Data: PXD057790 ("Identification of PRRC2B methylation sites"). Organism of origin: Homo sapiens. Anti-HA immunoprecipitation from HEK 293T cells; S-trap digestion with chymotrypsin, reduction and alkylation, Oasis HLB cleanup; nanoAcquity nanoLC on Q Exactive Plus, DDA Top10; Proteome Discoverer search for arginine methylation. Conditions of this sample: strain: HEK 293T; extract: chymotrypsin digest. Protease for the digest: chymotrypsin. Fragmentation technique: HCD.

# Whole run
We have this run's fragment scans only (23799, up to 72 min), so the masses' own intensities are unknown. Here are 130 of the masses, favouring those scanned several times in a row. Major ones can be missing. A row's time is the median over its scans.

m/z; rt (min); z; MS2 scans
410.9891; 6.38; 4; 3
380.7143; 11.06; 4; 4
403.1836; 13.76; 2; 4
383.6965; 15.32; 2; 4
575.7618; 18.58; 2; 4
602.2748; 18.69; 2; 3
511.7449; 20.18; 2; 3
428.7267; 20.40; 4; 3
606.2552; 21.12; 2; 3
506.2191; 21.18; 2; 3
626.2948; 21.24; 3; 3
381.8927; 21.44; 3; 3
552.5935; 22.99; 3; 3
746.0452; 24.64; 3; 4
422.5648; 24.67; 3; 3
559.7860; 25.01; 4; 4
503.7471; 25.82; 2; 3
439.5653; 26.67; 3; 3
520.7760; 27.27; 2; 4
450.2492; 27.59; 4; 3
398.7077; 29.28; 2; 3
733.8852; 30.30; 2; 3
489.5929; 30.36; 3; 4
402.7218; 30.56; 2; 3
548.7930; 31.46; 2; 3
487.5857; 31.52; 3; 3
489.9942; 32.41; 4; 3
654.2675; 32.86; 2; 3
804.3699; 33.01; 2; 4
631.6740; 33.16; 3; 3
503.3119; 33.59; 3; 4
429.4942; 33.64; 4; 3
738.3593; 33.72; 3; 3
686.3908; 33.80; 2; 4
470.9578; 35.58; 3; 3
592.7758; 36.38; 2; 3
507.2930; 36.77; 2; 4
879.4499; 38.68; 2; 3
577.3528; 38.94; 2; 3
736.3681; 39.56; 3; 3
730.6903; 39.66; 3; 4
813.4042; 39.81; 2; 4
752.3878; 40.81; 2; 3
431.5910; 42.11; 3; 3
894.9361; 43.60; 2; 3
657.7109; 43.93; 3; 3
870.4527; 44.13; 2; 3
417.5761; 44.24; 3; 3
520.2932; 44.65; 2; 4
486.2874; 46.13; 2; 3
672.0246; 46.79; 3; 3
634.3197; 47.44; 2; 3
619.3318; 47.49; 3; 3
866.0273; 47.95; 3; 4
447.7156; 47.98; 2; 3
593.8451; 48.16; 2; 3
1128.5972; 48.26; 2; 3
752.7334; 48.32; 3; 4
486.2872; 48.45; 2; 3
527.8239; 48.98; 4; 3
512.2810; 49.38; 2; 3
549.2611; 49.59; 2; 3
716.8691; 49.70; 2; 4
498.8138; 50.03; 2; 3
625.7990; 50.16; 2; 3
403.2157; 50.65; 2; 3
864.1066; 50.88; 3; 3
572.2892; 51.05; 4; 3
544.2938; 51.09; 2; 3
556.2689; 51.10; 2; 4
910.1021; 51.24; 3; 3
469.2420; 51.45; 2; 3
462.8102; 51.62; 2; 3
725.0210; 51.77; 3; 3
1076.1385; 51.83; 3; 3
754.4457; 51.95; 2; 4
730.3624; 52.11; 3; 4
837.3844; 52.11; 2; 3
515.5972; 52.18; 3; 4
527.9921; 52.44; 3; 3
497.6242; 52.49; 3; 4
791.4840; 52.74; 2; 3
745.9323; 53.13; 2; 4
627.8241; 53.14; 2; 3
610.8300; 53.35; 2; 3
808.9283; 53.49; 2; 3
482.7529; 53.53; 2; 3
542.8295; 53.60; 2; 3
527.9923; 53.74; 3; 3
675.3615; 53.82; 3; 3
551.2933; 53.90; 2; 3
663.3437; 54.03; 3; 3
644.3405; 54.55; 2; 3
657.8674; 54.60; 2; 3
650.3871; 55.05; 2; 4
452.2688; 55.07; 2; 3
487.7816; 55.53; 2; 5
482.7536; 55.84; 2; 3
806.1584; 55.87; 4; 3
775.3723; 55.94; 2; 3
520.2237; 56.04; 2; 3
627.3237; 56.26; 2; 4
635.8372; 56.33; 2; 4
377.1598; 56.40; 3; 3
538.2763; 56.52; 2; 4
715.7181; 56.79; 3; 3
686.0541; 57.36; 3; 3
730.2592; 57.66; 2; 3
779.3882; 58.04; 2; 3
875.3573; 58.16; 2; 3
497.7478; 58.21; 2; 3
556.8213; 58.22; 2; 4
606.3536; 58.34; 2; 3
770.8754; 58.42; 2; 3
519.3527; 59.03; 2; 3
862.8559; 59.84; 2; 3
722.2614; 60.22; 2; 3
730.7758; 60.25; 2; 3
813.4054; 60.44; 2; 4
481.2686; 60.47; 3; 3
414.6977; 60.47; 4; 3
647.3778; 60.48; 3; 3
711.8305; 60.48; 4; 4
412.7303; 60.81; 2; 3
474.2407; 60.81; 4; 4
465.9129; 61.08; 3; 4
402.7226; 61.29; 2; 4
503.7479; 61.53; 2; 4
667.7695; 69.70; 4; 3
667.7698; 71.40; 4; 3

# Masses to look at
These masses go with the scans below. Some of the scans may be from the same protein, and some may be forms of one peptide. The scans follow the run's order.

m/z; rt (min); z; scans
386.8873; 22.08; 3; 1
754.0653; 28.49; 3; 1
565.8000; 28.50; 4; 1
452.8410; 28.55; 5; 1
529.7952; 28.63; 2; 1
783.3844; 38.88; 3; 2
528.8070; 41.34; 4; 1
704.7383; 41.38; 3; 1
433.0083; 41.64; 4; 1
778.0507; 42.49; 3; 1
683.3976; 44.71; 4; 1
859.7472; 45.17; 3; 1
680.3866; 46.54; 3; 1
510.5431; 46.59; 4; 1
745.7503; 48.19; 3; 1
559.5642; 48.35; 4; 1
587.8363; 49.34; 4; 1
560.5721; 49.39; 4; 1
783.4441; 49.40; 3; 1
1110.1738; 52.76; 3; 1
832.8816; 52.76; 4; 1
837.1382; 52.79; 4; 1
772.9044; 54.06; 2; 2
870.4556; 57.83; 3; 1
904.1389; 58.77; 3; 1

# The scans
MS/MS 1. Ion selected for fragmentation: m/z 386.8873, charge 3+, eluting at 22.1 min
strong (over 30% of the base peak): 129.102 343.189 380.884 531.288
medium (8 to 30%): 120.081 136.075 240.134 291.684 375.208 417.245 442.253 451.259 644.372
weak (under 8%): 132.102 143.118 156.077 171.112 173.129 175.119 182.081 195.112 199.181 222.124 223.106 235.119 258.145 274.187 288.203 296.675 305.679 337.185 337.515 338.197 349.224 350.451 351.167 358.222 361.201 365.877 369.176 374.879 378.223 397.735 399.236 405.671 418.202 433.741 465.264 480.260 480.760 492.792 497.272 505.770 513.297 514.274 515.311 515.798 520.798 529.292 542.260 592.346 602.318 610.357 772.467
Peaks accounted for: 132.102: y1 +L, 288.203: y2 +R, 417.245: y3 +E, 531.288: y4 +N, 644.372: y5 +L, 772.467: y6 +K, 451.259: y7++ +E, 515.311: y8++ +K, 258.145: b2 +EK, 399.236: y3-H2O, 378.223: y6-NH3++, 442.253: y7-H2O++, 240.134: b2-H2O, 369.176: b3-H2O, 497.272: b4-H2O, 610.357: b5-H2O, 305.679: b5-H2O++, 505.770: b8-NH3++, 380.884: precursor-H2O+++
Sequence: EKEKLNERL, 0.99

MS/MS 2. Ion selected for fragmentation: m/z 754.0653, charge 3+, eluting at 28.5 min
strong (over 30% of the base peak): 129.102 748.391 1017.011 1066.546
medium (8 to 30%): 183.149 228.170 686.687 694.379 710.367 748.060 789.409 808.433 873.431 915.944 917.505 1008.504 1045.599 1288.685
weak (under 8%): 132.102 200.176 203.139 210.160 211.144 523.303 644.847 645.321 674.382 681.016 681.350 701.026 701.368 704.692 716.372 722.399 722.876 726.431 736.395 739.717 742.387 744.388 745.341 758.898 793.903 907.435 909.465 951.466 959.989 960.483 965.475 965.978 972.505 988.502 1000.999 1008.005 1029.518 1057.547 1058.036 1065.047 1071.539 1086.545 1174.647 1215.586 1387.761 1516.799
Peaks accounted for: 132.102: y1 +L, 203.139: y2 +A, 674.382: y6, 789.409: y7 +D, 917.505: y8 +K, 1045.599: y9 +K, 523.303: y9++, 1174.647: y10 +E, 1288.685: y11 +N, 644.847: y11++, 1387.761: y12 +V, 694.379: y12++, 1516.799: y13 +E, 758.898: y13++, 808.433: y14++ +V, 909.465: y16++ +SD, 959.989: y17++ +T, 988.502: y18++ +G, 1017.011: y19++ +G, 1066.546: y20++ +V, 228.170: b2 +KV, 645.321: b7, 744.388: b8 +V, 873.431: b9 +E, 972.505: b10 +V, 1086.545: b11 +N, 1215.586: b12 +E, 736.395: b14++ +KK, 793.903: b15++ +D, 1029.518: b19++, 1065.047: b20++ +A, 1008.005: y19-H2O++, 1008.504: y19-NH3++, 1057.547: y20-H2O++, 1058.036: y20-NH3++, 210.160: b2-H2O, 211.144: b2-NH3, 200.176: a2, 748.060: precursor-H2O+++, 748.391: precursor-NH3+++, 960.483: y17++ M+1
Sequence: KVGGTSDVEVNEKKDRVTDAL, 0.99

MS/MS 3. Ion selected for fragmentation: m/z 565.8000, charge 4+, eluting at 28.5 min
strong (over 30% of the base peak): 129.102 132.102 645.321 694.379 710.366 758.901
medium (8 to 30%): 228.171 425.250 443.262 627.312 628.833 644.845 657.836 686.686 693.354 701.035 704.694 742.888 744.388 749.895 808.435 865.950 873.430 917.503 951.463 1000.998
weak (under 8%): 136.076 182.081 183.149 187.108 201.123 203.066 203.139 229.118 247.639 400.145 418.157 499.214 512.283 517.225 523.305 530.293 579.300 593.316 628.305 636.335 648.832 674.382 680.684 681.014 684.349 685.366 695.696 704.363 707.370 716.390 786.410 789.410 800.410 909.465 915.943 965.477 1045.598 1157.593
The same neutral mass as scan 2, in a different charge state and at about the same time. Recurring here: scan 2's y8, y9, y9++, y11++, y12++, y13++, y14++ and y16++.
Peaks accounted for: 132.102: y1 +L, 203.139: y2 +A, 674.382: y6, 789.410: y7 +D, 917.503: y8 +K, 1045.598: y9 +K, 523.305: y9++, 644.845: y11++ +NE, 694.379: y12++ +V, 758.901: y13++ +E, 808.435: y14++ +V, 865.950: y15++ +D, 909.465: y16++ +S, 228.171: b2 +KV, 443.262: b5 +GGT, 530.293: b6 +S, 645.321: b7 +D, 744.388: b8 +V, 873.430: b9 +E, 686.686: b19+++, 710.366: b20+++ +A, 636.335: y11-NH3++, 749.895: y13-H2O++, 425.250: b5-H2O, 512.283: b6-H2O, 627.312: b7-H2O, 716.390: a8, 201.123: int. VT, 203.066: int. SD, 229.118: int. VE
Sequence: KVGGTSDVEVNEKKDRVTDAL, 0.99

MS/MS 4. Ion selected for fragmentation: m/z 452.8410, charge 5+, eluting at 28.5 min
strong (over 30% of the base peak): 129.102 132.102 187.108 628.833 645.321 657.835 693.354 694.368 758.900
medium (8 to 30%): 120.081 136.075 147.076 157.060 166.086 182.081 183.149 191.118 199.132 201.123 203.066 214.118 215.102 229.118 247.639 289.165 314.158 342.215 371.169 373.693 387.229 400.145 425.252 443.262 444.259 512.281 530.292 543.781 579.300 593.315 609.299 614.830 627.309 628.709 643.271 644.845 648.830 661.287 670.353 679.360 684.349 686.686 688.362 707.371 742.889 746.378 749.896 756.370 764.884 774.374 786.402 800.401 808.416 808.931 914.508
The same neutral mass as scan 3, in a different charge state and at about the same time. Shared peaks include that scan's b5, b6, b7, b19+++, y1, y11++ and y13++.
Peaks accounted for: 132.102: y1 +L, 644.845: y11++, 758.900: y13++ +EV, 342.215: b4, 443.262: b5 +T, 530.292: b6 +S, 645.321: b7 +D, 686.686: b19+++, 749.896: y13-H2O++, 425.252: b5-H2O, 512.281: b6-H2O, 627.309: b7-H2O, 314.158: b7-H2O++, 214.118: int. VGG
Sequence: KVGGTSDVEVNEKKDRVTDAL, 0.99

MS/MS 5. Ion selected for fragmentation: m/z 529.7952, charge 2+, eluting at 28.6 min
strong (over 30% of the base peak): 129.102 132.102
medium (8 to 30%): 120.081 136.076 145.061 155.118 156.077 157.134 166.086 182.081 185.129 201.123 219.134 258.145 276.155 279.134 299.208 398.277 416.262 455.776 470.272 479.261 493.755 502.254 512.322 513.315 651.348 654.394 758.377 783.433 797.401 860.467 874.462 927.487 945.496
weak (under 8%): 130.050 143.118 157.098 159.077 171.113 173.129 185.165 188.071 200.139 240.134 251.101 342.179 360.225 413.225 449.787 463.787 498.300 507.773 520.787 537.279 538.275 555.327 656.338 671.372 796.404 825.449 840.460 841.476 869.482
Peaks accounted for: 132.102: y1 +L, 219.134: y2 +S, 276.155: y3 +G, 874.462: y9, 945.496: y10 +A, 185.129: b2 +IA, 498.300: b5 +KNA, 555.327: b6 +G, 654.394: b7 +V, 783.433: b8 +E, 840.460: b9 +G, 927.487: b10 +S, 201.123: y2-H2O, 258.145: y3-H2O, 157.134: a2, 520.787: precursor-H2O++, 342.179: int. NAGV
Sequence: IAKNAGVEGSL, 0.99

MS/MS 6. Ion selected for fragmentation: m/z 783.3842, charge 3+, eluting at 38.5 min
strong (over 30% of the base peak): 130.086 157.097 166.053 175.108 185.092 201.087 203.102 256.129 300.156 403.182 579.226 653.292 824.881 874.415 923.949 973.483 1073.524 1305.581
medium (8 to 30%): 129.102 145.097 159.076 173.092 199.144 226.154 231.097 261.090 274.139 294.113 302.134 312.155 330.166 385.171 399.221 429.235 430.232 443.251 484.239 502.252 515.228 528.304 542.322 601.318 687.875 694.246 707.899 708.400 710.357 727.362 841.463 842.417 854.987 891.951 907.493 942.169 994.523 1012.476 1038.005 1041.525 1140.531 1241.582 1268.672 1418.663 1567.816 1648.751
Peaks accounted for: 166.053: y1 +M[+15.9949], 294.113: y3 +GA, 579.226: y6 +PGM, 694.246: y7 +D, 1305.581: y12, 653.292: y12++, 1418.663: y13 +I, 1648.751: y15 +TE, 824.881: y15++, 874.415: y16++ +V, 923.949: y17++ +V, 973.483: y18++ +V, 1038.005: y19++ +E, 1073.524: y20++ +A, 203.102: b2 +TT, 274.139: b3 +A, 403.182: b4 +E, 502.252: b5 +V, 601.318: b6 +V, 173.092: y2-CH4SO, 515.228: y6-CH4SO, 1241.582: y12-CH4SO, 842.417: y16-CH4SO++, 891.951: y17-CH4SO++, 1041.525: y20-CH4SO++, 185.092: b2-H2O, 256.129: b3-H2O, 385.171: b4-H2O, 484.239: b5-H2O, 175.108: a2, 199.144: int. VV, 201.087: int. AE, 226.154: int. PK, 231.097: int. TE, 300.156: int. AEV, 302.134: int. TAE, 312.155: int. VTE-H2O, 330.166: int. VTE, 399.221: int. AEVV, 429.235: int. VVTE, 443.251: int. VTEI, 727.362: int. PKEEKD
Sequence: TTAEVVVTEIPKEEKDPGMGAM[+15.9949], 0.90 or TTAEVVVTEIPKEEKDPGM[+15.9949]GAM, 0.05

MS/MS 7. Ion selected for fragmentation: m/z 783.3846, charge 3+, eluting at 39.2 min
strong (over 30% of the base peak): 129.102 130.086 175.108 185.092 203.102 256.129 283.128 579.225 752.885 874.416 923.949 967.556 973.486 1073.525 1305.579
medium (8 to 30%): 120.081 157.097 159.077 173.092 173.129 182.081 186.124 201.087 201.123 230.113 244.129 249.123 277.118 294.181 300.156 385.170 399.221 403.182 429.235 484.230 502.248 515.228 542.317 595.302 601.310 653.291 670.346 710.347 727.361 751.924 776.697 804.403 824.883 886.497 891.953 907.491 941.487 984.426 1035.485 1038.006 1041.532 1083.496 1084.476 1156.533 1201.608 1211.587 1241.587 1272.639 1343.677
Same precursor as scan 6. A modification may sit on another residue here, which would move the fragments between the two sites. The peaks in common include scan 6's y12, y12++, y15++, y16++, y17++, y18++, y19++ and y20++.
Peaks accounted for: 579.225: y6, 1305.579: y12, 653.291: y12++, 824.883: y15++ +TEI, 874.416: y16++ +V, 923.949: y17++ +V, 973.486: y18++ +V, 1038.006: y19++ +E, 1073.525: y20++ +A, 203.102: b2 +TT, 403.182: b4 +AE, 502.248: b5 +V, 515.228: y6-CH4SO, 1241.587: y12-CH4SO, 891.953: y17-CH4SO++, 941.487: y18-CH4SO++, 185.092: b2-H2O, 256.129: b3-H2O, 385.170: b4-H2O, 175.108: a2, 300.156: int. AEV, 399.221: int. AEVV, 429.235: int. VVTE, 727.361: int. PKEEKD
Sequence: TTAEVVVTEIPKEEKDPGM[+15.9949]GAM, 0.75 or TTAEVVVTEIPKEEKDPGMGAM[+15.9949], 0.10 or another sequence or form, 0.15

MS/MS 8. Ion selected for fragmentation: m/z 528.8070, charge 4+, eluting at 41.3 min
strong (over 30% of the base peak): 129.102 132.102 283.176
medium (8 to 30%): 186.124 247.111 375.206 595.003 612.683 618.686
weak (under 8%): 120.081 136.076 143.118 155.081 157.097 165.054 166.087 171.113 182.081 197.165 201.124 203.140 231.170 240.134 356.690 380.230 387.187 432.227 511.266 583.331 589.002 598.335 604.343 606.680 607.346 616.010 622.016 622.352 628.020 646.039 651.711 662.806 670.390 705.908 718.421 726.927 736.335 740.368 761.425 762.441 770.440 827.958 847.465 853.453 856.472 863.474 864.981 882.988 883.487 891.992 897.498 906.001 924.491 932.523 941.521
Peaks accounted for: 132.102: y1 +L, 231.170: y2 +V, 387.187: b3 +EKE, 670.390: b11++, 726.927: b12++ +L, 770.440: b13++ +S, 827.958: b14++ +D, 856.472: b15++ +G, 906.001: b16++ +V, 604.343: b16+++, 941.521: b17++ +A, 628.020: b17+++, 240.134: b2-H2O, 853.453: b7-H2O, 718.421: b12-NH3++, 847.465: b15-H2O++, 897.498: b16-NH3++, 932.523: b17-H2O++
Sequence: EKEKLNERLAKLSDGVAVL, 0.99

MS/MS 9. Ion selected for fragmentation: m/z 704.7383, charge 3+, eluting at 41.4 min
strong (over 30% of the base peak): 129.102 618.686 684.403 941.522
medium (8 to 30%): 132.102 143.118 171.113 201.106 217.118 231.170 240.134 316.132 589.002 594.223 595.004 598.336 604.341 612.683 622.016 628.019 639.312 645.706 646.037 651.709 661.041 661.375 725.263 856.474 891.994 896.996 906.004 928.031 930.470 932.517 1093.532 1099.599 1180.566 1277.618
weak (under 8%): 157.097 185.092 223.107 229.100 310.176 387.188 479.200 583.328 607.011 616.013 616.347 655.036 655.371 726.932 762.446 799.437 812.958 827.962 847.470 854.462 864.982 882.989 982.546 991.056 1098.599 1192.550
The same neutral mass as scan 8, in a different charge state and at about the same time. Shared peaks include scan 8's b3, b12++, b14++, b15++, b16++, b17++, y1 and y2.
Peaks accounted for: 132.102: y1 +L, 231.170: y2 +V, 928.031: y17++, 387.188: b3 +EKE, 726.932: b12++, 827.962: b14++ +SD, 856.474: b15++ +G, 906.004: b16++ +V, 941.522: b17++ +A, 991.056: b18++ +V, 240.134: b2-H2O, 185.092: b3-H2O++, 847.470: b15-H2O++, 896.996: b16-H2O++, 932.517: b17-H2O++, 982.546: b18-NH3++
Sequence: EKEKLNERLAKLSDGVAVL, 0.90

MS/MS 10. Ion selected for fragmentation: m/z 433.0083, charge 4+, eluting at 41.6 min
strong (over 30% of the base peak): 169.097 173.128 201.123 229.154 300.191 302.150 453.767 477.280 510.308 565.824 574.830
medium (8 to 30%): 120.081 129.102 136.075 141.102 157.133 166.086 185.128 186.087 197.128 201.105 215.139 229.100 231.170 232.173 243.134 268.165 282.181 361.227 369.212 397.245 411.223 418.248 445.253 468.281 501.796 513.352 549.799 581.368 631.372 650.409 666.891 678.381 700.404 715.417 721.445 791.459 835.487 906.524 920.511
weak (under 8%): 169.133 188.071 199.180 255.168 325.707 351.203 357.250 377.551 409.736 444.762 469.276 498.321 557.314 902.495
Peaks accounted for: 229.154: y2 +PL, 357.250: y3 +K, 513.352: y4 +R, 650.409: y5 +H, 325.707: y5++, 721.445: y6 +A, 361.227: y6++, 835.487: y7 +N, 418.248: y7++, 906.524: y8 +A, 453.767: y8++, 510.308: y9++ +I, 574.830: y10++ +E, 631.372: y11++ +L, 666.891: y12++ +A, 715.417: y13++ +P, 477.280: y13+++, 201.123: b2 +SI, 300.191: b3 +V, 397.245: b4 +P, 468.281: b5 +A, 581.368: b6 +L, 409.736: y7-NH3++, 445.253: y8-NH3++, 501.796: y9-NH3++, 565.824: y10-H2O++, 282.181: b3-H2O, 678.381: b13-NH3++, 173.128: a2, 141.102: int. PA-CO, 157.133: int. AL-CO, 169.097: int. PA, 169.133: int. VP-CO, 185.128: int. AL, 186.087: int. AN, 197.128: int. VP, 215.139: int. LE-CO, 243.134: int. LE, 268.165: int. VPA, 411.223: int. PALE
Sequence: SIVPALEIANAHRKPL, 0.99

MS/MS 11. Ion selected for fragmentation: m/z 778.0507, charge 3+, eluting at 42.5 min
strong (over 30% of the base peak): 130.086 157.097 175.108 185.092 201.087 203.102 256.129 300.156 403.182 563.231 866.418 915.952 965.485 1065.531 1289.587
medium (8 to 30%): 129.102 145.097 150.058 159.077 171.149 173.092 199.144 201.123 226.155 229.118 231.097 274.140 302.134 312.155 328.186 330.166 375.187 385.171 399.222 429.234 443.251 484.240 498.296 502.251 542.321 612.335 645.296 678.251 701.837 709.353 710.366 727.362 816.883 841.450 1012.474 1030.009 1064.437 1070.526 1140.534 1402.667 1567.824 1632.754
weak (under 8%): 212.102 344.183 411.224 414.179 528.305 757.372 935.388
Relative to scan 6, this peptide measures about 16.00 Da lighter. Shared peaks include that scan's b2, b3, b4 and b5. Shifted by that mass, divided by the ion's charge: that scan's y1 to 150.058, y6 to 563.231, y7 to 678.251, y12 to 1289.587, y12++ to 645.296.
Peaks accounted for: 150.058: y1 +M, 563.231: y6, 678.251: y7 +D, 935.388: y9 +EK, 1064.437: y10 +E, 1289.587: y12 +PK, 645.296: y12++, 1402.667: y13 +I, 701.837: y13++, 1632.754: y15 +TE, 816.883: y15++, 866.418: y16++ +V, 915.952: y17++ +V, 965.485: y18++ +V, 1030.009: y19++ +E, 1065.531: y20++ +A, 203.102: b2 +TT, 274.140: b3 +A, 403.182: b4 +E, 502.251: b5 +V, 185.092: b2-H2O, 256.129: b3-H2O, 385.171: b4-H2O, 484.240: b5-H2O, 175.108: a2, 375.187: a4, 145.097: int. TA-CO, 171.149: int. VV-CO, 173.092: int. TA, 199.144: int. VV, 201.087: int. AE, 201.123: int. VT, 226.155: int. PK, 229.118: int. EV, 231.097: int. TE, 300.156: int. AEV, 302.134: int. TAE, 312.155: int. VTE-H2O, 328.186: int. EVV, 330.166: int. VTE, 344.183: int. TEI, 399.222: int. AEVV, 414.179: int. PGMGA, 429.234: int. VVTE, 443.251: int. VTEI, 612.335: int. PKEEK, 727.362: int. PKEEKD
Sequence: TTAEVVVTEIPKEEKDPGMGAM, 0.99

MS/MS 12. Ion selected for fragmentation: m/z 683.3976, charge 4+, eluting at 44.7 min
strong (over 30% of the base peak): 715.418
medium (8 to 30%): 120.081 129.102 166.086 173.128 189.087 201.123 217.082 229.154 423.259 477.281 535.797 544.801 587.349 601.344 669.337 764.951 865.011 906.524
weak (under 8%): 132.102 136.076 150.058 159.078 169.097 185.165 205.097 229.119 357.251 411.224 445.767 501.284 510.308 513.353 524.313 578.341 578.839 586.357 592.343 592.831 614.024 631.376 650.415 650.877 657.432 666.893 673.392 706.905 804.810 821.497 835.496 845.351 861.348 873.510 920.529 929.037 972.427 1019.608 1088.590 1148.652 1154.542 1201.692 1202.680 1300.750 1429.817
Peaks accounted for: 132.102: y1 +L, 229.154: y2 +P, 357.251: y3 +K, 513.353: y4 +R, 650.415: y5 +H, 835.496: y7 +NA, 906.524: y8 +A, 1019.608: y9 +I, 510.308: y9++, 1148.652: y10 +E, 631.376: y11++ +L, 666.893: y12++ +A, 1429.817: y13 +P, 715.418: y13++, 477.281: y13+++, 764.951: y14++ +V, 821.497: y15++ +I, 865.011: y16++ +S, 929.037: y17++ +Q, 217.082: b2 +SE, 586.357: b5 +KKI, 673.392: b6 +S, 873.510: b8 +SI, 501.284: b9++ +Q, 1088.590: b10 +S, 544.801: b10++, 1201.692: b11 +I, 601.344: b11++, 1300.750: b12 +V, 650.877: b12++, 706.905: y13-NH3++, 920.529: y17-NH3++, 535.797: b10-H2O++, 592.343: b11-H2O++, 592.831: b11-NH3++, 189.087: a2, 169.097: int. PA, 173.128: int. IS-CO, 201.123: int. IS, 411.224: int. PALE
Sequence: SEKKISSIQSIVPALEIANAHRKPL with an M+1 precursor, 0.99

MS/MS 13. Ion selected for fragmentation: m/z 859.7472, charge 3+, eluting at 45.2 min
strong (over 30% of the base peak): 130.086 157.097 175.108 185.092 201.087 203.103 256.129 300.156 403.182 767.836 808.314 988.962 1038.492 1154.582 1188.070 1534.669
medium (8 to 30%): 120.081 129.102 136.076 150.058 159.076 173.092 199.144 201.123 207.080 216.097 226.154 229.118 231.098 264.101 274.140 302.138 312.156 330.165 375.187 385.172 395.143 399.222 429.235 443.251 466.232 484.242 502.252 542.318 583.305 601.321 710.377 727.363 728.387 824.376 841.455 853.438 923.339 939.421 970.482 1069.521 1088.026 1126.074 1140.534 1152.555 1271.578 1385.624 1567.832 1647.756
Against scan 11, this peptide measures about 245.09 Da heavier. Recurring here: that scan's b2, b3, b4, b5 and y1. Moved by the same mass, divided by the ion's charge: that scan's y6 to 808.314 (y9 here), y7 to 923.339 (y10 here), y12 to 1534.669 (y15 here), y12++ to 767.836 (y15++ here), y13 to 1647.756 (y16 here).
Peaks accounted for: 150.058: y1 +M, 207.080: y2 +G, 264.101: y3 +G, 395.143: y4 +M, 808.314: y9, 923.339: y10 +D, 1534.669: y15, 767.836: y15++, 1647.756: y16 +I, 824.376: y16++, 939.421: y18++ +TE, 988.962: y19++ +V, 1038.492: y20++ +V, 1088.026: y21++ +V, 1152.555: y22++ +E, 1188.070: y23++ +A, 203.103: b2 +TT, 274.140: b3 +A, 403.182: b4 +E, 502.252: b5 +V, 601.321: b6 +V, 185.092: b2-H2O, 256.129: b3-H2O, 385.172: b4-H2O, 484.242: b5-H2O, 583.305: b6-H2O, 175.108: a2, 375.187: a4, 173.092: int. TA, 199.144: int. VV, 201.087: int. AE, 201.123: int. VT, 226.154: int. PK, 229.118: int. EV, 231.098: int. TE, 300.156: int. AEV, 312.156: int. VTE-H2O, 330.165: int. VTE, 399.222: int. AEVV, 429.235: int. VVTE, 443.251: int. VTEI, 727.363: int. PKEEKD
Sequence: TTAEVVVTEIPKEEKDPGMGAMGGM, 0.99

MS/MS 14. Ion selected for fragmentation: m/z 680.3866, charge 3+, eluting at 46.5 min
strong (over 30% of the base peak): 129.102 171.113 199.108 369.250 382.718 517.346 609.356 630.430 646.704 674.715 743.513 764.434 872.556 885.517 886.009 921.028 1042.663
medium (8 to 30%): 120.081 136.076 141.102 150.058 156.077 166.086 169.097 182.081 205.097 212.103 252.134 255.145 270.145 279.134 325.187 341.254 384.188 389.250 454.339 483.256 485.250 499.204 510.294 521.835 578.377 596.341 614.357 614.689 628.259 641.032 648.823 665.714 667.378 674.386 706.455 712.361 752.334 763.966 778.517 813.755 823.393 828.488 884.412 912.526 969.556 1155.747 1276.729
Peaks accounted for: 389.250: y3 +RTL, 517.346: y4 +K, 630.430: y5 +I, 743.513: y6 +I, 872.556: y7 +E, 1042.663: y9 +GI, 521.835: y9++, 1155.747: y10 +I, 578.377: y10++, 706.455: y12++ +QK, 763.966: y13++ +D, 828.488: y14++ +E, 885.517: y15++ +N, 921.028: y16++ +A, 614.357: y16+++, 969.556: y17++ +P, 646.704: y17+++, 199.108: b2 +TP, 270.145: b3 +A, 384.188: b4 +N, 628.259: b6 +ED, 884.412: b8 +QK, 648.823: b12++, 252.134: b3-H2O, 171.113: a2, 674.386: precursor-H2O+++, 674.715: precursor-NH3+++, 141.102: int. PA-CO, 169.097: int. PA, 614.689: y16+++ M+1
Sequence: TPANEDQKIGIEIIKRTL, 0.99

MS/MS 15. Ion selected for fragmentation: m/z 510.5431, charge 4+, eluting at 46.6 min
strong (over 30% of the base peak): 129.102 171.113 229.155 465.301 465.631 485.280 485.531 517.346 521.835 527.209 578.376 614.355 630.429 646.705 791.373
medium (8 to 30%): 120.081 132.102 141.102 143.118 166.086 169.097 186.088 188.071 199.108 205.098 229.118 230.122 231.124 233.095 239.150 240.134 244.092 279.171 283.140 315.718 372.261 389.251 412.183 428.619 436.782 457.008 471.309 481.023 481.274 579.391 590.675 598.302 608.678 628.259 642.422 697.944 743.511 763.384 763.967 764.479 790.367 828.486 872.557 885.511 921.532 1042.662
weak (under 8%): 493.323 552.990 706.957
Same neutral mass as scan 14, at another charge and at about the same time. The peaks in common include that scan's y9, y9++, y10++, y13++, y14++, y15++, y16+++ and y17+++.
Peaks accounted for: 132.102: y1 +L, 389.251: y3 +RT, 517.346: y4 +K, 630.429: y5 +I, 315.718: y5++, 743.511: y6 +I, 372.261: y6++, 872.557: y7 +E, 436.782: y7++, 493.323: y8++ +I, 1042.662: y9 +G, 521.835: y9++, 578.376: y10++ +I, 642.422: y11++ +K, 428.619: y11+++, 471.309: y12+++ +Q, 763.967: y13++ +D, 828.486: y14++ +E, 885.511: y15++ +N, 590.675: y15+++, 614.355: y16+++ +A, 646.705: y17+++ +P, 485.280: y17++++, 199.108: b2 +TP, 628.259: b6, 697.944: y12-NH3++, 171.113: a2, 141.102: int. PA-CO, 169.097: int. PA, 186.088: int. AN, 244.092: int. NE, 283.140: int. PAN, 412.183: int. PANE, 527.209: int. PANED, 485.531: y17++++ M+1
Sequence: TPANEDQKIGIEIIKRTL, 0.99

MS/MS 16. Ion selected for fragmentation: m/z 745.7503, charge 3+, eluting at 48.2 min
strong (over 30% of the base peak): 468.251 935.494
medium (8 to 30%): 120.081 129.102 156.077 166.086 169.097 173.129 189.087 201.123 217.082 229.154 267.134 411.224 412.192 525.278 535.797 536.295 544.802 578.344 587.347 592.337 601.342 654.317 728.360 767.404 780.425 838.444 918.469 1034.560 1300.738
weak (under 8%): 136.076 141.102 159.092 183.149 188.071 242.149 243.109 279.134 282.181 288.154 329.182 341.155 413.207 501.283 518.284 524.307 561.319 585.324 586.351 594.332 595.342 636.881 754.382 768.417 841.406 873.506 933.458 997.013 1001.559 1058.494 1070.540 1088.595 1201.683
Peaks accounted for: 156.077: y1 +H, 341.155: y3 +NA, 412.192: y4 +A, 525.278: y5 +I, 654.317: y6 +E, 767.404: y7 +L, 838.444: y8 +A, 935.494: y9 +P, 468.251: y9++, 1034.560: y10 +V, 217.082: b2 +SE, 586.351: b5 +KKI, 873.506: b8 +SSI, 1001.559: b9 +Q, 501.283: b9++, 1088.595: b10 +S, 544.802: b10++, 1201.683: b11 +I, 601.342: b11++, 1300.738: b12 +V, 918.469: y9-NH3, 535.797: b10-H2O++, 536.295: b10-NH3++, 592.337: b11-H2O++, 189.087: a2, 141.102: int. PA-CO, 169.097: int. PA, 173.129: int. IS-CO, 201.123: int. IS, 242.149: int. IQ, 282.181: int. PAL, 288.154: int. ISS, 329.182: int. SIQ, 411.224: int. PALE, 524.307: int. PALEI, 595.342: int. PALEIA
Sequence: SEKKISSIQSIVPALEIANAH, 0.99

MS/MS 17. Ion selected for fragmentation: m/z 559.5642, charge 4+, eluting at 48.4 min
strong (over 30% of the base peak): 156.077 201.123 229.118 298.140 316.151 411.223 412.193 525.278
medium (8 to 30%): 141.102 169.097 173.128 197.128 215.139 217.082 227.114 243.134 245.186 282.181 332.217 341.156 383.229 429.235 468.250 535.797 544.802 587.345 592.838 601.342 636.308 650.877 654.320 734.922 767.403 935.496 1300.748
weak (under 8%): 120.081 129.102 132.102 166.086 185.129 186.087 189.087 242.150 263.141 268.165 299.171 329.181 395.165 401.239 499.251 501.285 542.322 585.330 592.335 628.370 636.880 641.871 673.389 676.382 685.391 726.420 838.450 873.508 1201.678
The same neutral mass as scan 16, in a different charge state and at about the same time. The peaks in common include that scan's y3, y4, y5, y6, y7, y8, y9 and y9++.
Peaks accounted for: 156.077: y1 +H, 227.114: y2 +A, 341.156: y3 +N, 412.193: y4 +A, 525.278: y5 +I, 263.141: y5++, 654.320: y6 +E, 767.403: y7 +L, 838.450: y8 +A, 935.496: y9 +P, 468.250: y9++, 217.082: b2 +SE, 673.389: b6, 873.508: b8 +SI, 501.285: b9++ +Q, 544.802: b10++ +S, 1201.678: b11 +I, 601.342: b11++, 1300.748: b12 +V, 650.877: b12++, 734.922: b14++ +PA, 395.165: y4-NH3, 636.308: y6-H2O, 535.797: b10-H2O++, 592.335: b11-H2O++, 641.871: b12-H2O++, 189.087: a2, 141.102: int. PA-CO, 169.097: int. PA, 173.128: int. IS-CO, 185.129: int. AL, 186.087: int. AN, 197.128: int. VP, 201.123: int. IS, 215.139: int. LE-CO, 242.150: int. IQ, 243.134: int. LE, 268.165: int. VPA, 282.181: int. PAL, 299.171: int. IAN, 329.181: int. SIQ, 401.239: int. ISSI, 411.223: int. PALE, 592.838: b11-H2O++ M+1
Sequence: SEKKISSIQSIVPALEIANAH, 0.99

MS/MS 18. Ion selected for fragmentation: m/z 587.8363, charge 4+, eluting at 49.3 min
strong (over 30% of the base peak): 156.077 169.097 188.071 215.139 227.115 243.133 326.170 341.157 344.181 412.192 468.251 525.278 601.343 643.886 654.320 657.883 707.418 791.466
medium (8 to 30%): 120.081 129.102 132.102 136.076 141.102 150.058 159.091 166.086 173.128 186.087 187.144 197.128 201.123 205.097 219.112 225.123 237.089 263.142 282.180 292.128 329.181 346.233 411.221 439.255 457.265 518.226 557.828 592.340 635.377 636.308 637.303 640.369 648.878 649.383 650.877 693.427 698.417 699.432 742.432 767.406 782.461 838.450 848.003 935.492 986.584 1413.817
Against scan 16, this peptide measures about 113.09 Da heavier. Recurring here: scan 16's y3, y4, y5, y6, y7, y8, y9 and y9++. Moved by the same mass, divided by the ion's charge: that scan's b5 to 699.432 (b6 here), b8 to 986.584 (b9 here), b9++ to 557.828 (b10++ here), b10++ to 601.343 (b11++ here), b11++ to 657.883 (b12++ here).
Peaks accounted for: 156.077: y1 +H, 227.115: y2 +A, 341.157: y3 +N, 412.192: y4 +A, 525.278: y5 +I, 263.142: y5++, 654.320: y6 +E, 767.406: y7 +L, 838.450: y8 +A, 935.492: y9 +P, 468.251: y9++, 201.123: b2 +LS, 699.432: b6, 986.584: b9 +SSI, 557.828: b10++ +Q, 601.343: b11++ +S, 657.883: b12++ +I, 1413.817: b13 +V, 707.418: b13++, 791.466: b15++ +PA, 848.003: b16++ +L, 636.308: y6-H2O, 637.303: y6-NH3, 592.340: b11-H2O++, 648.878: b12-H2O++, 698.417: b13-H2O++, 782.461: b15-H2O++, 173.128: a2, 141.102: int. PA-CO, 169.097: int. PA, 186.087: int. AN, 197.128: int. VP, 215.139: int. LE-CO, 225.123: int. LE-H2O, 243.133: int. LE, 282.180: int. PAL, 329.181: int. SIQ, 411.221: int. PALE, 649.383: b12-H2O++ M+1
Sequence: LSEKKISSIQSIVPALEIANAH, 0.99

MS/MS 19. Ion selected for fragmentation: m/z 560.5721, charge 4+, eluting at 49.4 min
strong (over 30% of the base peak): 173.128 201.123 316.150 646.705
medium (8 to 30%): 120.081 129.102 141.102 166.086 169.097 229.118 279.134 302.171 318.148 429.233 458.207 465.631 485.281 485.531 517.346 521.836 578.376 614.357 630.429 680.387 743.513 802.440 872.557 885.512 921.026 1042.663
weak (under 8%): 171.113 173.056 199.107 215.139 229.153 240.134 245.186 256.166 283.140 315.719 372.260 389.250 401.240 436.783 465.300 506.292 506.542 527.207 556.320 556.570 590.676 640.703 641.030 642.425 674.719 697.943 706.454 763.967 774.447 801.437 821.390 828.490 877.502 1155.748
Against scan 15, this peptide measures about 200.12 Da heavier. Shared peaks include scan 15's y11++, y13++, y14++, y15++, y15+++, y16+++, y17+++ and y17++++.
Peaks accounted for: 389.250: y3 +RTL, 517.346: y4 +K, 630.429: y5 +I, 315.719: y5++, 743.513: y6 +I, 372.260: y6++, 872.557: y7 +E, 436.783: y7++, 1042.663: y9 +GI, 521.836: y9++, 1155.748: y10 +I, 578.376: y10++, 642.425: y11++ +K, 706.454: y12++ +Q, 763.967: y13++ +D, 828.490: y14++ +E, 885.512: y15++ +N, 590.676: y15+++, 921.026: y16++ +A, 614.357: y16+++, 646.705: y17+++ +P, 485.281: y17++++, 680.387: y18+++ +T, 201.123: b2 +SL, 302.171: b3 +T, 215.139: y2-H2O, 697.943: y12-NH3++, 173.128: a2, 556.320: precursor-NH3++++, 141.102: int. PA-CO, 169.097: int. PA, 171.113: int. IG, 199.107: int. TP, 283.140: int. PAN, 527.207: int. PANED, 485.531: y17++++ M+1, 556.570: precursor-NH3++++ M+1
Sequence: SLTPANEDQKIGIEIIKRTL, 0.99

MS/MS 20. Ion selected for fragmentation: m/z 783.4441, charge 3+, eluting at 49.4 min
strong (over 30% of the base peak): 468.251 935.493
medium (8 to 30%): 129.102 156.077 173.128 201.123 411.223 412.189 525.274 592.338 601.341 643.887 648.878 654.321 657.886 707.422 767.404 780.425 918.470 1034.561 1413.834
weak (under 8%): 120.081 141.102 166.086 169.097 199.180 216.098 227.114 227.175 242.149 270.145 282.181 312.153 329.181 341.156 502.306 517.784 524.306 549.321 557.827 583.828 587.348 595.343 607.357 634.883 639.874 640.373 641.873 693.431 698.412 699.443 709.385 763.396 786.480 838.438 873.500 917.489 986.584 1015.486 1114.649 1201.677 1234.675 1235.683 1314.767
Same neutral mass as scan 18, in a different charge state and at about the same time. Shared peaks include that scan's y3, y4, y5, y6, y7, y8, y9 and y9++.
Peaks accounted for: 156.077: y1 +H, 227.114: y2 +A, 341.156: y3 +N, 412.189: y4 +A, 525.274: y5 +I, 654.321: y6 +E, 767.404: y7 +L, 838.438: y8 +A, 935.493: y9 +P, 468.251: y9++, 1034.561: y10 +V, 517.784: y10++, 1234.675: y12 +SI, 201.123: b2 +LS, 699.443: b6, 786.480: b7 +S, 873.500: b8 +S, 986.584: b9 +I, 1114.649: b10 +Q, 557.827: b10++, 1201.677: b11 +S, 601.341: b11++, 1314.767: b12 +I, 657.886: b12++, 1413.834: b13 +V, 707.422: b13++, 917.489: y9-H2O, 918.470: y9-NH3, 312.153: b3-H2O, 592.338: b11-H2O++, 648.878: b12-H2O++, 698.412: b13-H2O++, 173.128: a2, 141.102: int. PA-CO, 169.097: int. PA, 216.098: int. QS, 242.149: int. IQ, 282.181: int. PAL, 329.181: int. SIQ, 411.223: int. PALE, 524.306: int. PALEI, 595.343: int. PALEIA, 1235.683: y12 M+1
Sequence: LSEKKISSIQSIVPALEIANAH, 0.99

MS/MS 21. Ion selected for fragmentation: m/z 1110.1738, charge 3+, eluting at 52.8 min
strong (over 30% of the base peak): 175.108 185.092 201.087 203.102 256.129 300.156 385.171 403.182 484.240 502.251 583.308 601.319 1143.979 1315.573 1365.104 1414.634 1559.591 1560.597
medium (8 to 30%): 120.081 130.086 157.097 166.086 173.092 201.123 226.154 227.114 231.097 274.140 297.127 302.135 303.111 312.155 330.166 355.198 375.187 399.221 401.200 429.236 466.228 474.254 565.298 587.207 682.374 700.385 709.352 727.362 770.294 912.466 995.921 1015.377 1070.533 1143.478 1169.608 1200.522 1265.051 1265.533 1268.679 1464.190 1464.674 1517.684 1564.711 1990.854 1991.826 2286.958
Compared with scan 13, this peptide measures about 751.28 Da heavier. Shared peaks include that scan's b2, b3, b4, b5 and b6. Moved by the same mass, divided by the ion's charge: that scan's y3 to 1015.377 (y12 here), y9 to 1559.591 (y18 here), y15++ to 1143.478 (y24++ here).
Peaks accounted for: 166.086: y1 +F, 297.127: y2 +M, 770.294: y9, 1015.377: y12 +GGM, 1559.591: y18, 1143.478: y24++, 203.102: b2 +TT, 274.140: b3 +A, 403.182: b4 +E, 502.251: b5 +V, 601.319: b6 +V, 700.385: b7 +V, 185.092: b2-H2O, 256.129: b3-H2O, 385.171: b4-H2O, 484.240: b5-H2O, 583.308: b6-H2O, 682.374: b7-H2O, 912.466: b9-H2O, 175.108: a2, 375.187: a4, 474.254: a5, 173.092: int. TA, 201.087: int. AE, 201.123: int. VT, 226.154: int. PK, 231.097: int. TE, 300.156: int. AEV, 302.135: int. TAE, 303.111: int. GGMG, 312.155: int. VTE-H2O, 330.166: int. VTE, 355.198: int. PKE, 399.221: int. AEVV, 401.200: int. TAEV, 429.236: int. VVTE, 727.362: int. PKEEKD, 120.081: imm F, 1560.597: y18 M+1
Sequence: TTAEVVVTEIPKEEKDPGMGAMGGMGGGMGGGMF, 0.90

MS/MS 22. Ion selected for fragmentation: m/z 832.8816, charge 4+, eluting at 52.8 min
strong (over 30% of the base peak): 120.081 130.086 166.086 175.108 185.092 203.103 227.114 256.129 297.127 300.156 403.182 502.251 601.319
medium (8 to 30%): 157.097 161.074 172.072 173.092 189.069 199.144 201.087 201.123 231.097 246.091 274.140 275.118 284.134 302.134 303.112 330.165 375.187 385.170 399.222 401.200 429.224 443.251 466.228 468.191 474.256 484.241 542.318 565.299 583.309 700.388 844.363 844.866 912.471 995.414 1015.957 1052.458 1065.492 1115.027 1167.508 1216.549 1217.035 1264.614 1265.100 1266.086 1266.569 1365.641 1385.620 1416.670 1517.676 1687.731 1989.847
The same neutral mass as scan 21, at another charge and at about the same time. Shared peaks include scan 21's b2, b3, b4, b5, b6, b7, y1 and y2.
Peaks accounted for: 166.086: y1 +F, 297.127: y2 +M, 468.191: y5 +GGG, 203.103: b2 +TT, 274.140: b3 +A, 403.182: b4 +E, 502.251: b5 +V, 601.319: b6 +V, 700.388: b7 +V, 1365.641: b28++, 185.092: b2-H2O, 256.129: b3-H2O, 385.170: b4-H2O, 484.241: b5-H2O, 583.309: b6-H2O, 912.471: b9-H2O, 175.108: a2, 375.187: a4, 474.256: a5, 161.074: int. GM-CO, 172.072: int. GGG, 173.092: int. TA, 189.069: int. GM, 199.144: int. VV, 201.087: int. AE, 201.123: int. VT, 231.097: int. TE, 246.091: int. GMG, 300.156: int. AEV, 302.134: int. TAE, 303.112: int. GGMG, 330.165: int. VTE, 399.222: int. AEVV, 401.200: int. TAEV, 443.251: int. VTEI, 120.081: imm F
Sequence: TTAEVVVTEIPKEEKDPGMGAMGGMGGGMGGGMF, 0.90

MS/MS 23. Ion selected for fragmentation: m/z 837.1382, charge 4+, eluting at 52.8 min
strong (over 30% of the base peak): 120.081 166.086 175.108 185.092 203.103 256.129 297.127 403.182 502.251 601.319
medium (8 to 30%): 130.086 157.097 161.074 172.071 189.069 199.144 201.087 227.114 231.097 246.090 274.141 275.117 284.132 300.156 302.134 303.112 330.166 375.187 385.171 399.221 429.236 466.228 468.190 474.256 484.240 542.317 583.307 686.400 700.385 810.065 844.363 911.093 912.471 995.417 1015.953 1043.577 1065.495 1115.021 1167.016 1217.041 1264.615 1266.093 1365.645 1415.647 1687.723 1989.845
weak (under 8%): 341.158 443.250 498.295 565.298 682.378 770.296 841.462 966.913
Peaks accounted for: 166.086: y1 +F, 297.127: y2 +M, 468.190: y5 +GGG, 770.296: y9, 203.103: b2 +TT, 274.141: b3 +A, 403.182: b4 +E, 502.251: b5 +V, 601.319: b6 +V, 700.385: b7 +V, 185.092: b2-H2O, 256.129: b3-H2O, 385.171: b4-H2O, 484.240: b5-H2O, 583.307: b6-H2O, 682.378: b7-H2O, 912.471: b9-H2O, 175.108: a2, 375.187: a4, 474.256: a5, 161.074: int. GM-CO, 172.071: int. GGG, 189.069: int. GM, 199.144: int. VV, 201.087: int. AE, 231.097: int. TE, 246.090: int. GMG, 300.156: int. AEV, 302.134: int. TAE, 303.112: int. GGMG, 330.166: int. VTE, 399.221: int. AEVV, 429.236: int. VVTE, 443.250: int. VTEI, 120.081: imm F
Sequence: TTAEVVVTEIPKEEKDPGMGAM[+15.9949]GGMGGGMGGGMF with an M+1 precursor, 0.30 or TTAEVVVTEIPKEEKDPGM[+15.9949]GAMGGMGGGMGGGMF with an M+1 precursor, 0.25 or TTAEVVVTEIPKEEKDPGMGAMGGM[+15.9949]GGGMGGGMF with an M+1 precursor, 0.25 or TTAEVVVTEIPKEEKDPGMGAMGGMGGGM[+15.9949]GGGMF with an M+1 precursor, 0.05

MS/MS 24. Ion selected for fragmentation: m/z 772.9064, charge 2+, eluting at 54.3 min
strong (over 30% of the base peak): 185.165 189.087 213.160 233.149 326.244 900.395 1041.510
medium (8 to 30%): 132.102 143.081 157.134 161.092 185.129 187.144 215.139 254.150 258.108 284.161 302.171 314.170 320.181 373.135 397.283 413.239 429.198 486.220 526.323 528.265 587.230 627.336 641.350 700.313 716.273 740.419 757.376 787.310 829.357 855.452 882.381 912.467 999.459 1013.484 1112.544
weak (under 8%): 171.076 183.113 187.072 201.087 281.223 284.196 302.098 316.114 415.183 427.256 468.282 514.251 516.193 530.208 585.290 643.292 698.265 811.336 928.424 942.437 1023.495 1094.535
Peaks accounted for: 132.102: y1 +L, 233.149: y2 +T, 320.181: y3 +S, 213.160: b2 +VI, 326.244: b3 +I, 397.283: b4 +A, 526.323: b5 +E, 641.350: b6 +D, 740.419: b7 +V, 855.452: b8 +D, 912.467: b9 +G, 1041.510: b10 +E, 1112.544: b11 +A, 215.139: y2-H2O, 302.171: y3-H2O, 1023.495: b10-H2O, 1094.535: b11-H2O, 185.165: a2, 157.134: int. IA-CO, 161.092: int. ST-CO, 171.076: int. ST-H2O, 185.129: int. IA, 187.072: int. GE, 189.087: int. ST, 201.087: int. AE, 258.108: int. GEA, 302.098: int. DGE, 314.170: int. IAE, 316.114: int. AED, 373.135: int. DGEA, 415.183: int. AEDV, 427.256: int. IIAE, 429.198: int. IAED
Sequence: VIIAEDVDGEALSTL, 0.99

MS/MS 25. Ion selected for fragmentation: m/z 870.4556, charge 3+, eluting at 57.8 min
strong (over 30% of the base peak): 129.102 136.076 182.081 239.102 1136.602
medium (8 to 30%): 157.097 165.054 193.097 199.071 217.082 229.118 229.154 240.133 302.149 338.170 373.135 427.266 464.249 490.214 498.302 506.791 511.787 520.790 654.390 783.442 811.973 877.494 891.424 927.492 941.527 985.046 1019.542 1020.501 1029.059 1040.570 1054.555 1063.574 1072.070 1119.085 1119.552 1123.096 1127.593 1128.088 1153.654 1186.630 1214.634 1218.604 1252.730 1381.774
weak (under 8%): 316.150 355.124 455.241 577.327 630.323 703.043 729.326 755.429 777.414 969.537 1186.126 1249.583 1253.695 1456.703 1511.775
Compared with scan 5, the neutral mass is about 1550.77 Da heavier. The peaks in common include scan 5's b5, b7, b8 and b10.
Peaks accounted for: 182.081: y1 +Y, 239.102: y2 +G, 338.170: y3 +V, 1456.703: y13, 427.266: b4, 498.302: b5 +A, 654.390: b7 +GV, 783.442: b8 +E, 927.492: b10 +GS, 464.249: b10++, 1040.570: b11 +L, 520.790: b11++, 1153.654: b12 +I, 577.327: b12++, 1252.730: b13 +V, 1381.774: b14 +E, 755.429: b15++ +K, 811.973: b16++ +I, 877.494: b17++ +M, 941.527: b18++ +Q, 985.046: b19++ +S, 1072.070: b21++ +SS, 1136.602: b22++ +E, 1186.126: b23++ +V, 1214.634: b24++ +G, 455.241: b10-H2O++, 511.787: b11-H2O++, 1019.542: b20-H2O++, 1063.574: b21-NH3++, 1127.593: b22-H2O++, 1128.088: b22-NH3++, 129.102: int. GV-CO, 157.097: int. GV, 199.071: int. SE-H2O, 217.082: int. SE, 229.118: int. VE, 316.150: int. SEV, 136.076: imm Y, 1186.630: b23++ M+1
Sequence: IAKNAGVEGSLIVEKIMQSSSEVGY, 0.99

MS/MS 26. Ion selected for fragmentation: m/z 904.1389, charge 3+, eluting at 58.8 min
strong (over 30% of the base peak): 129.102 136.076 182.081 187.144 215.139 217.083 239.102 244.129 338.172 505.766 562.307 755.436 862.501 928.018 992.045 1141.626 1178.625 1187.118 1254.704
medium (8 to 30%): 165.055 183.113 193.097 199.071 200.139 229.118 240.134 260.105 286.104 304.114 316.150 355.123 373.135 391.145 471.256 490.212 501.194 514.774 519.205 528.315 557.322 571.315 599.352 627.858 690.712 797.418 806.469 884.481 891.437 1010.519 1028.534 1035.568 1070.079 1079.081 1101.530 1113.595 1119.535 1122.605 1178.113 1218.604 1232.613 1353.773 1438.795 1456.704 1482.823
Relative to scan 25, this peptide measures about 101.05 Da heavier. The peaks in common include scan 25's y1, y2, y3 and y13. Moved by the same mass: that scan's b4 to 528.315 (b5 here), b5 to 599.352 (b6 here), b7 to 755.436 (b8 here), b8 to 884.481 (b9 here), b10 to 1028.534 (b11 here).
Peaks accounted for: 182.081: y1 +Y, 239.102: y2 +G, 338.172: y3 +V, 1456.704: y13, 215.139: b2 +TI, 528.315: b5 +AKN, 599.352: b6 +A, 755.436: b8 +GV, 884.481: b9 +E, 471.256: b10++ +G, 1028.534: b11 +S, 514.774: b11++, 1141.626: b12 +L, 571.315: b12++, 1254.704: b13 +I, 627.858: b13++, 1353.773: b14 +V, 1482.823: b15 +E, 862.501: b17++ +KI, 928.018: b18++ +M, 992.045: b19++ +Q, 1035.568: b20++ +S, 1079.081: b21++ +S, 1122.605: b22++ +S, 1187.118: b23++ +E, 1010.519: b11-H2O, 505.766: b11-H2O++, 562.307: b12-H2O++, 1070.079: b21-H2O++, 1113.595: b22-H2O++, 1178.113: b23-H2O++, 187.144: a2, 199.071: int. SE-H2O, 200.139: int. AK, 217.083: int. SE, 229.118: int. VE, 260.105: int. MQ, 286.104: int. SSE-H2O, 304.114: int. SSE, 316.150: int. SEV, 391.145: int. SSSE, 136.076: imm Y, 1178.625: b23-H2O++ M+1
Sequence: TIAKNAGVEGSLIVEKIMQSSSEVGY, 0.99

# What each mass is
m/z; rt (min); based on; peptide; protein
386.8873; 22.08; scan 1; EKEKLNERL; HSPD1
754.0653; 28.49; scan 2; KVGGTSDVEVNEKKDRVTDAL; HSPD1
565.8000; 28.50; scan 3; KVGGTSDVEVNEKKDRVTDAL; HSPD1
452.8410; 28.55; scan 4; KVGGTSDVEVNEKKDRVTDAL; HSPD1
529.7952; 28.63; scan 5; IAKNAGVEGSL; HSPD1
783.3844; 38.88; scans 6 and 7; TTAEVVVTEIPKEEKDPGMGAM[+15.9949] (site uncertain); HSPD1
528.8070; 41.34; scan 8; EKEKLNERLAKLSDGVAVL; HSPD1
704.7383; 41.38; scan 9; EKEKLNERLAKLSDGVAVL; HSPD1
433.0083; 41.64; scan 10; SIVPALEIANAHRKPL; HSPD1
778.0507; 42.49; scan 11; TTAEVVVTEIPKEEKDPGMGAM; HSPD1
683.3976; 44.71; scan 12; SEKKISSIQSIVPALEIANAHRKPL with an M+1 precursor; HSPD1
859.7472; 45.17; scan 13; TTAEVVVTEIPKEEKDPGMGAMGGM; HSPD1
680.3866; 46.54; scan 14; TPANEDQKIGIEIIKRTL; HSPD1
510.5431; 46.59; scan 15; TPANEDQKIGIEIIKRTL; HSPD1
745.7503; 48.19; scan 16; SEKKISSIQSIVPALEIANAH; HSPD1
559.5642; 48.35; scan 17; SEKKISSIQSIVPALEIANAH; HSPD1
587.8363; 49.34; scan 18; LSEKKISSIQSIVPALEIANAH; HSPD1
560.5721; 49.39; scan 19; SLTPANEDQKIGIEIIKRTL; HSPD1
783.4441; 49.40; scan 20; LSEKKISSIQSIVPALEIANAH; HSPD1
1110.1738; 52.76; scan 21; TTAEVVVTEIPKEEKDPGMGAMGGMGGGMGGGMF; HSPD1
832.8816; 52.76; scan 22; TTAEVVVTEIPKEEKDPGMGAMGGMGGGMGGGMF; HSPD1
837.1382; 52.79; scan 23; TTAEVVVTEIPKEEKDPGMGAM[+15.9949]GGMGGGMGGGMF with an M+1 precursor (site uncertain); HSPD1
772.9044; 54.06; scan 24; VIIAEDVDGEALSTL; HSPD1
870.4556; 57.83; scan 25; IAKNAGVEGSLIVEKIMQSSSEVGY; HSPD1
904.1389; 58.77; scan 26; TIAKNAGVEGSLIVEKIMQSSSEVGY; HSPD1

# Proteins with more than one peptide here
- Scans 1, 2, 3, 4, 5, 6, 7, 8, 9, 10, 11, 12, 13, 14, 15, 16, 17, 18, 19, 20, 21, 22, 23, 24, 25 and 26: 16 peptides of 60 kDa heat shock protein, mitochondrial (HSPD1, P10809). These scans cover residues 246-286, 386-425, 453-472, 478-503 and 540-573 of its 573 residues.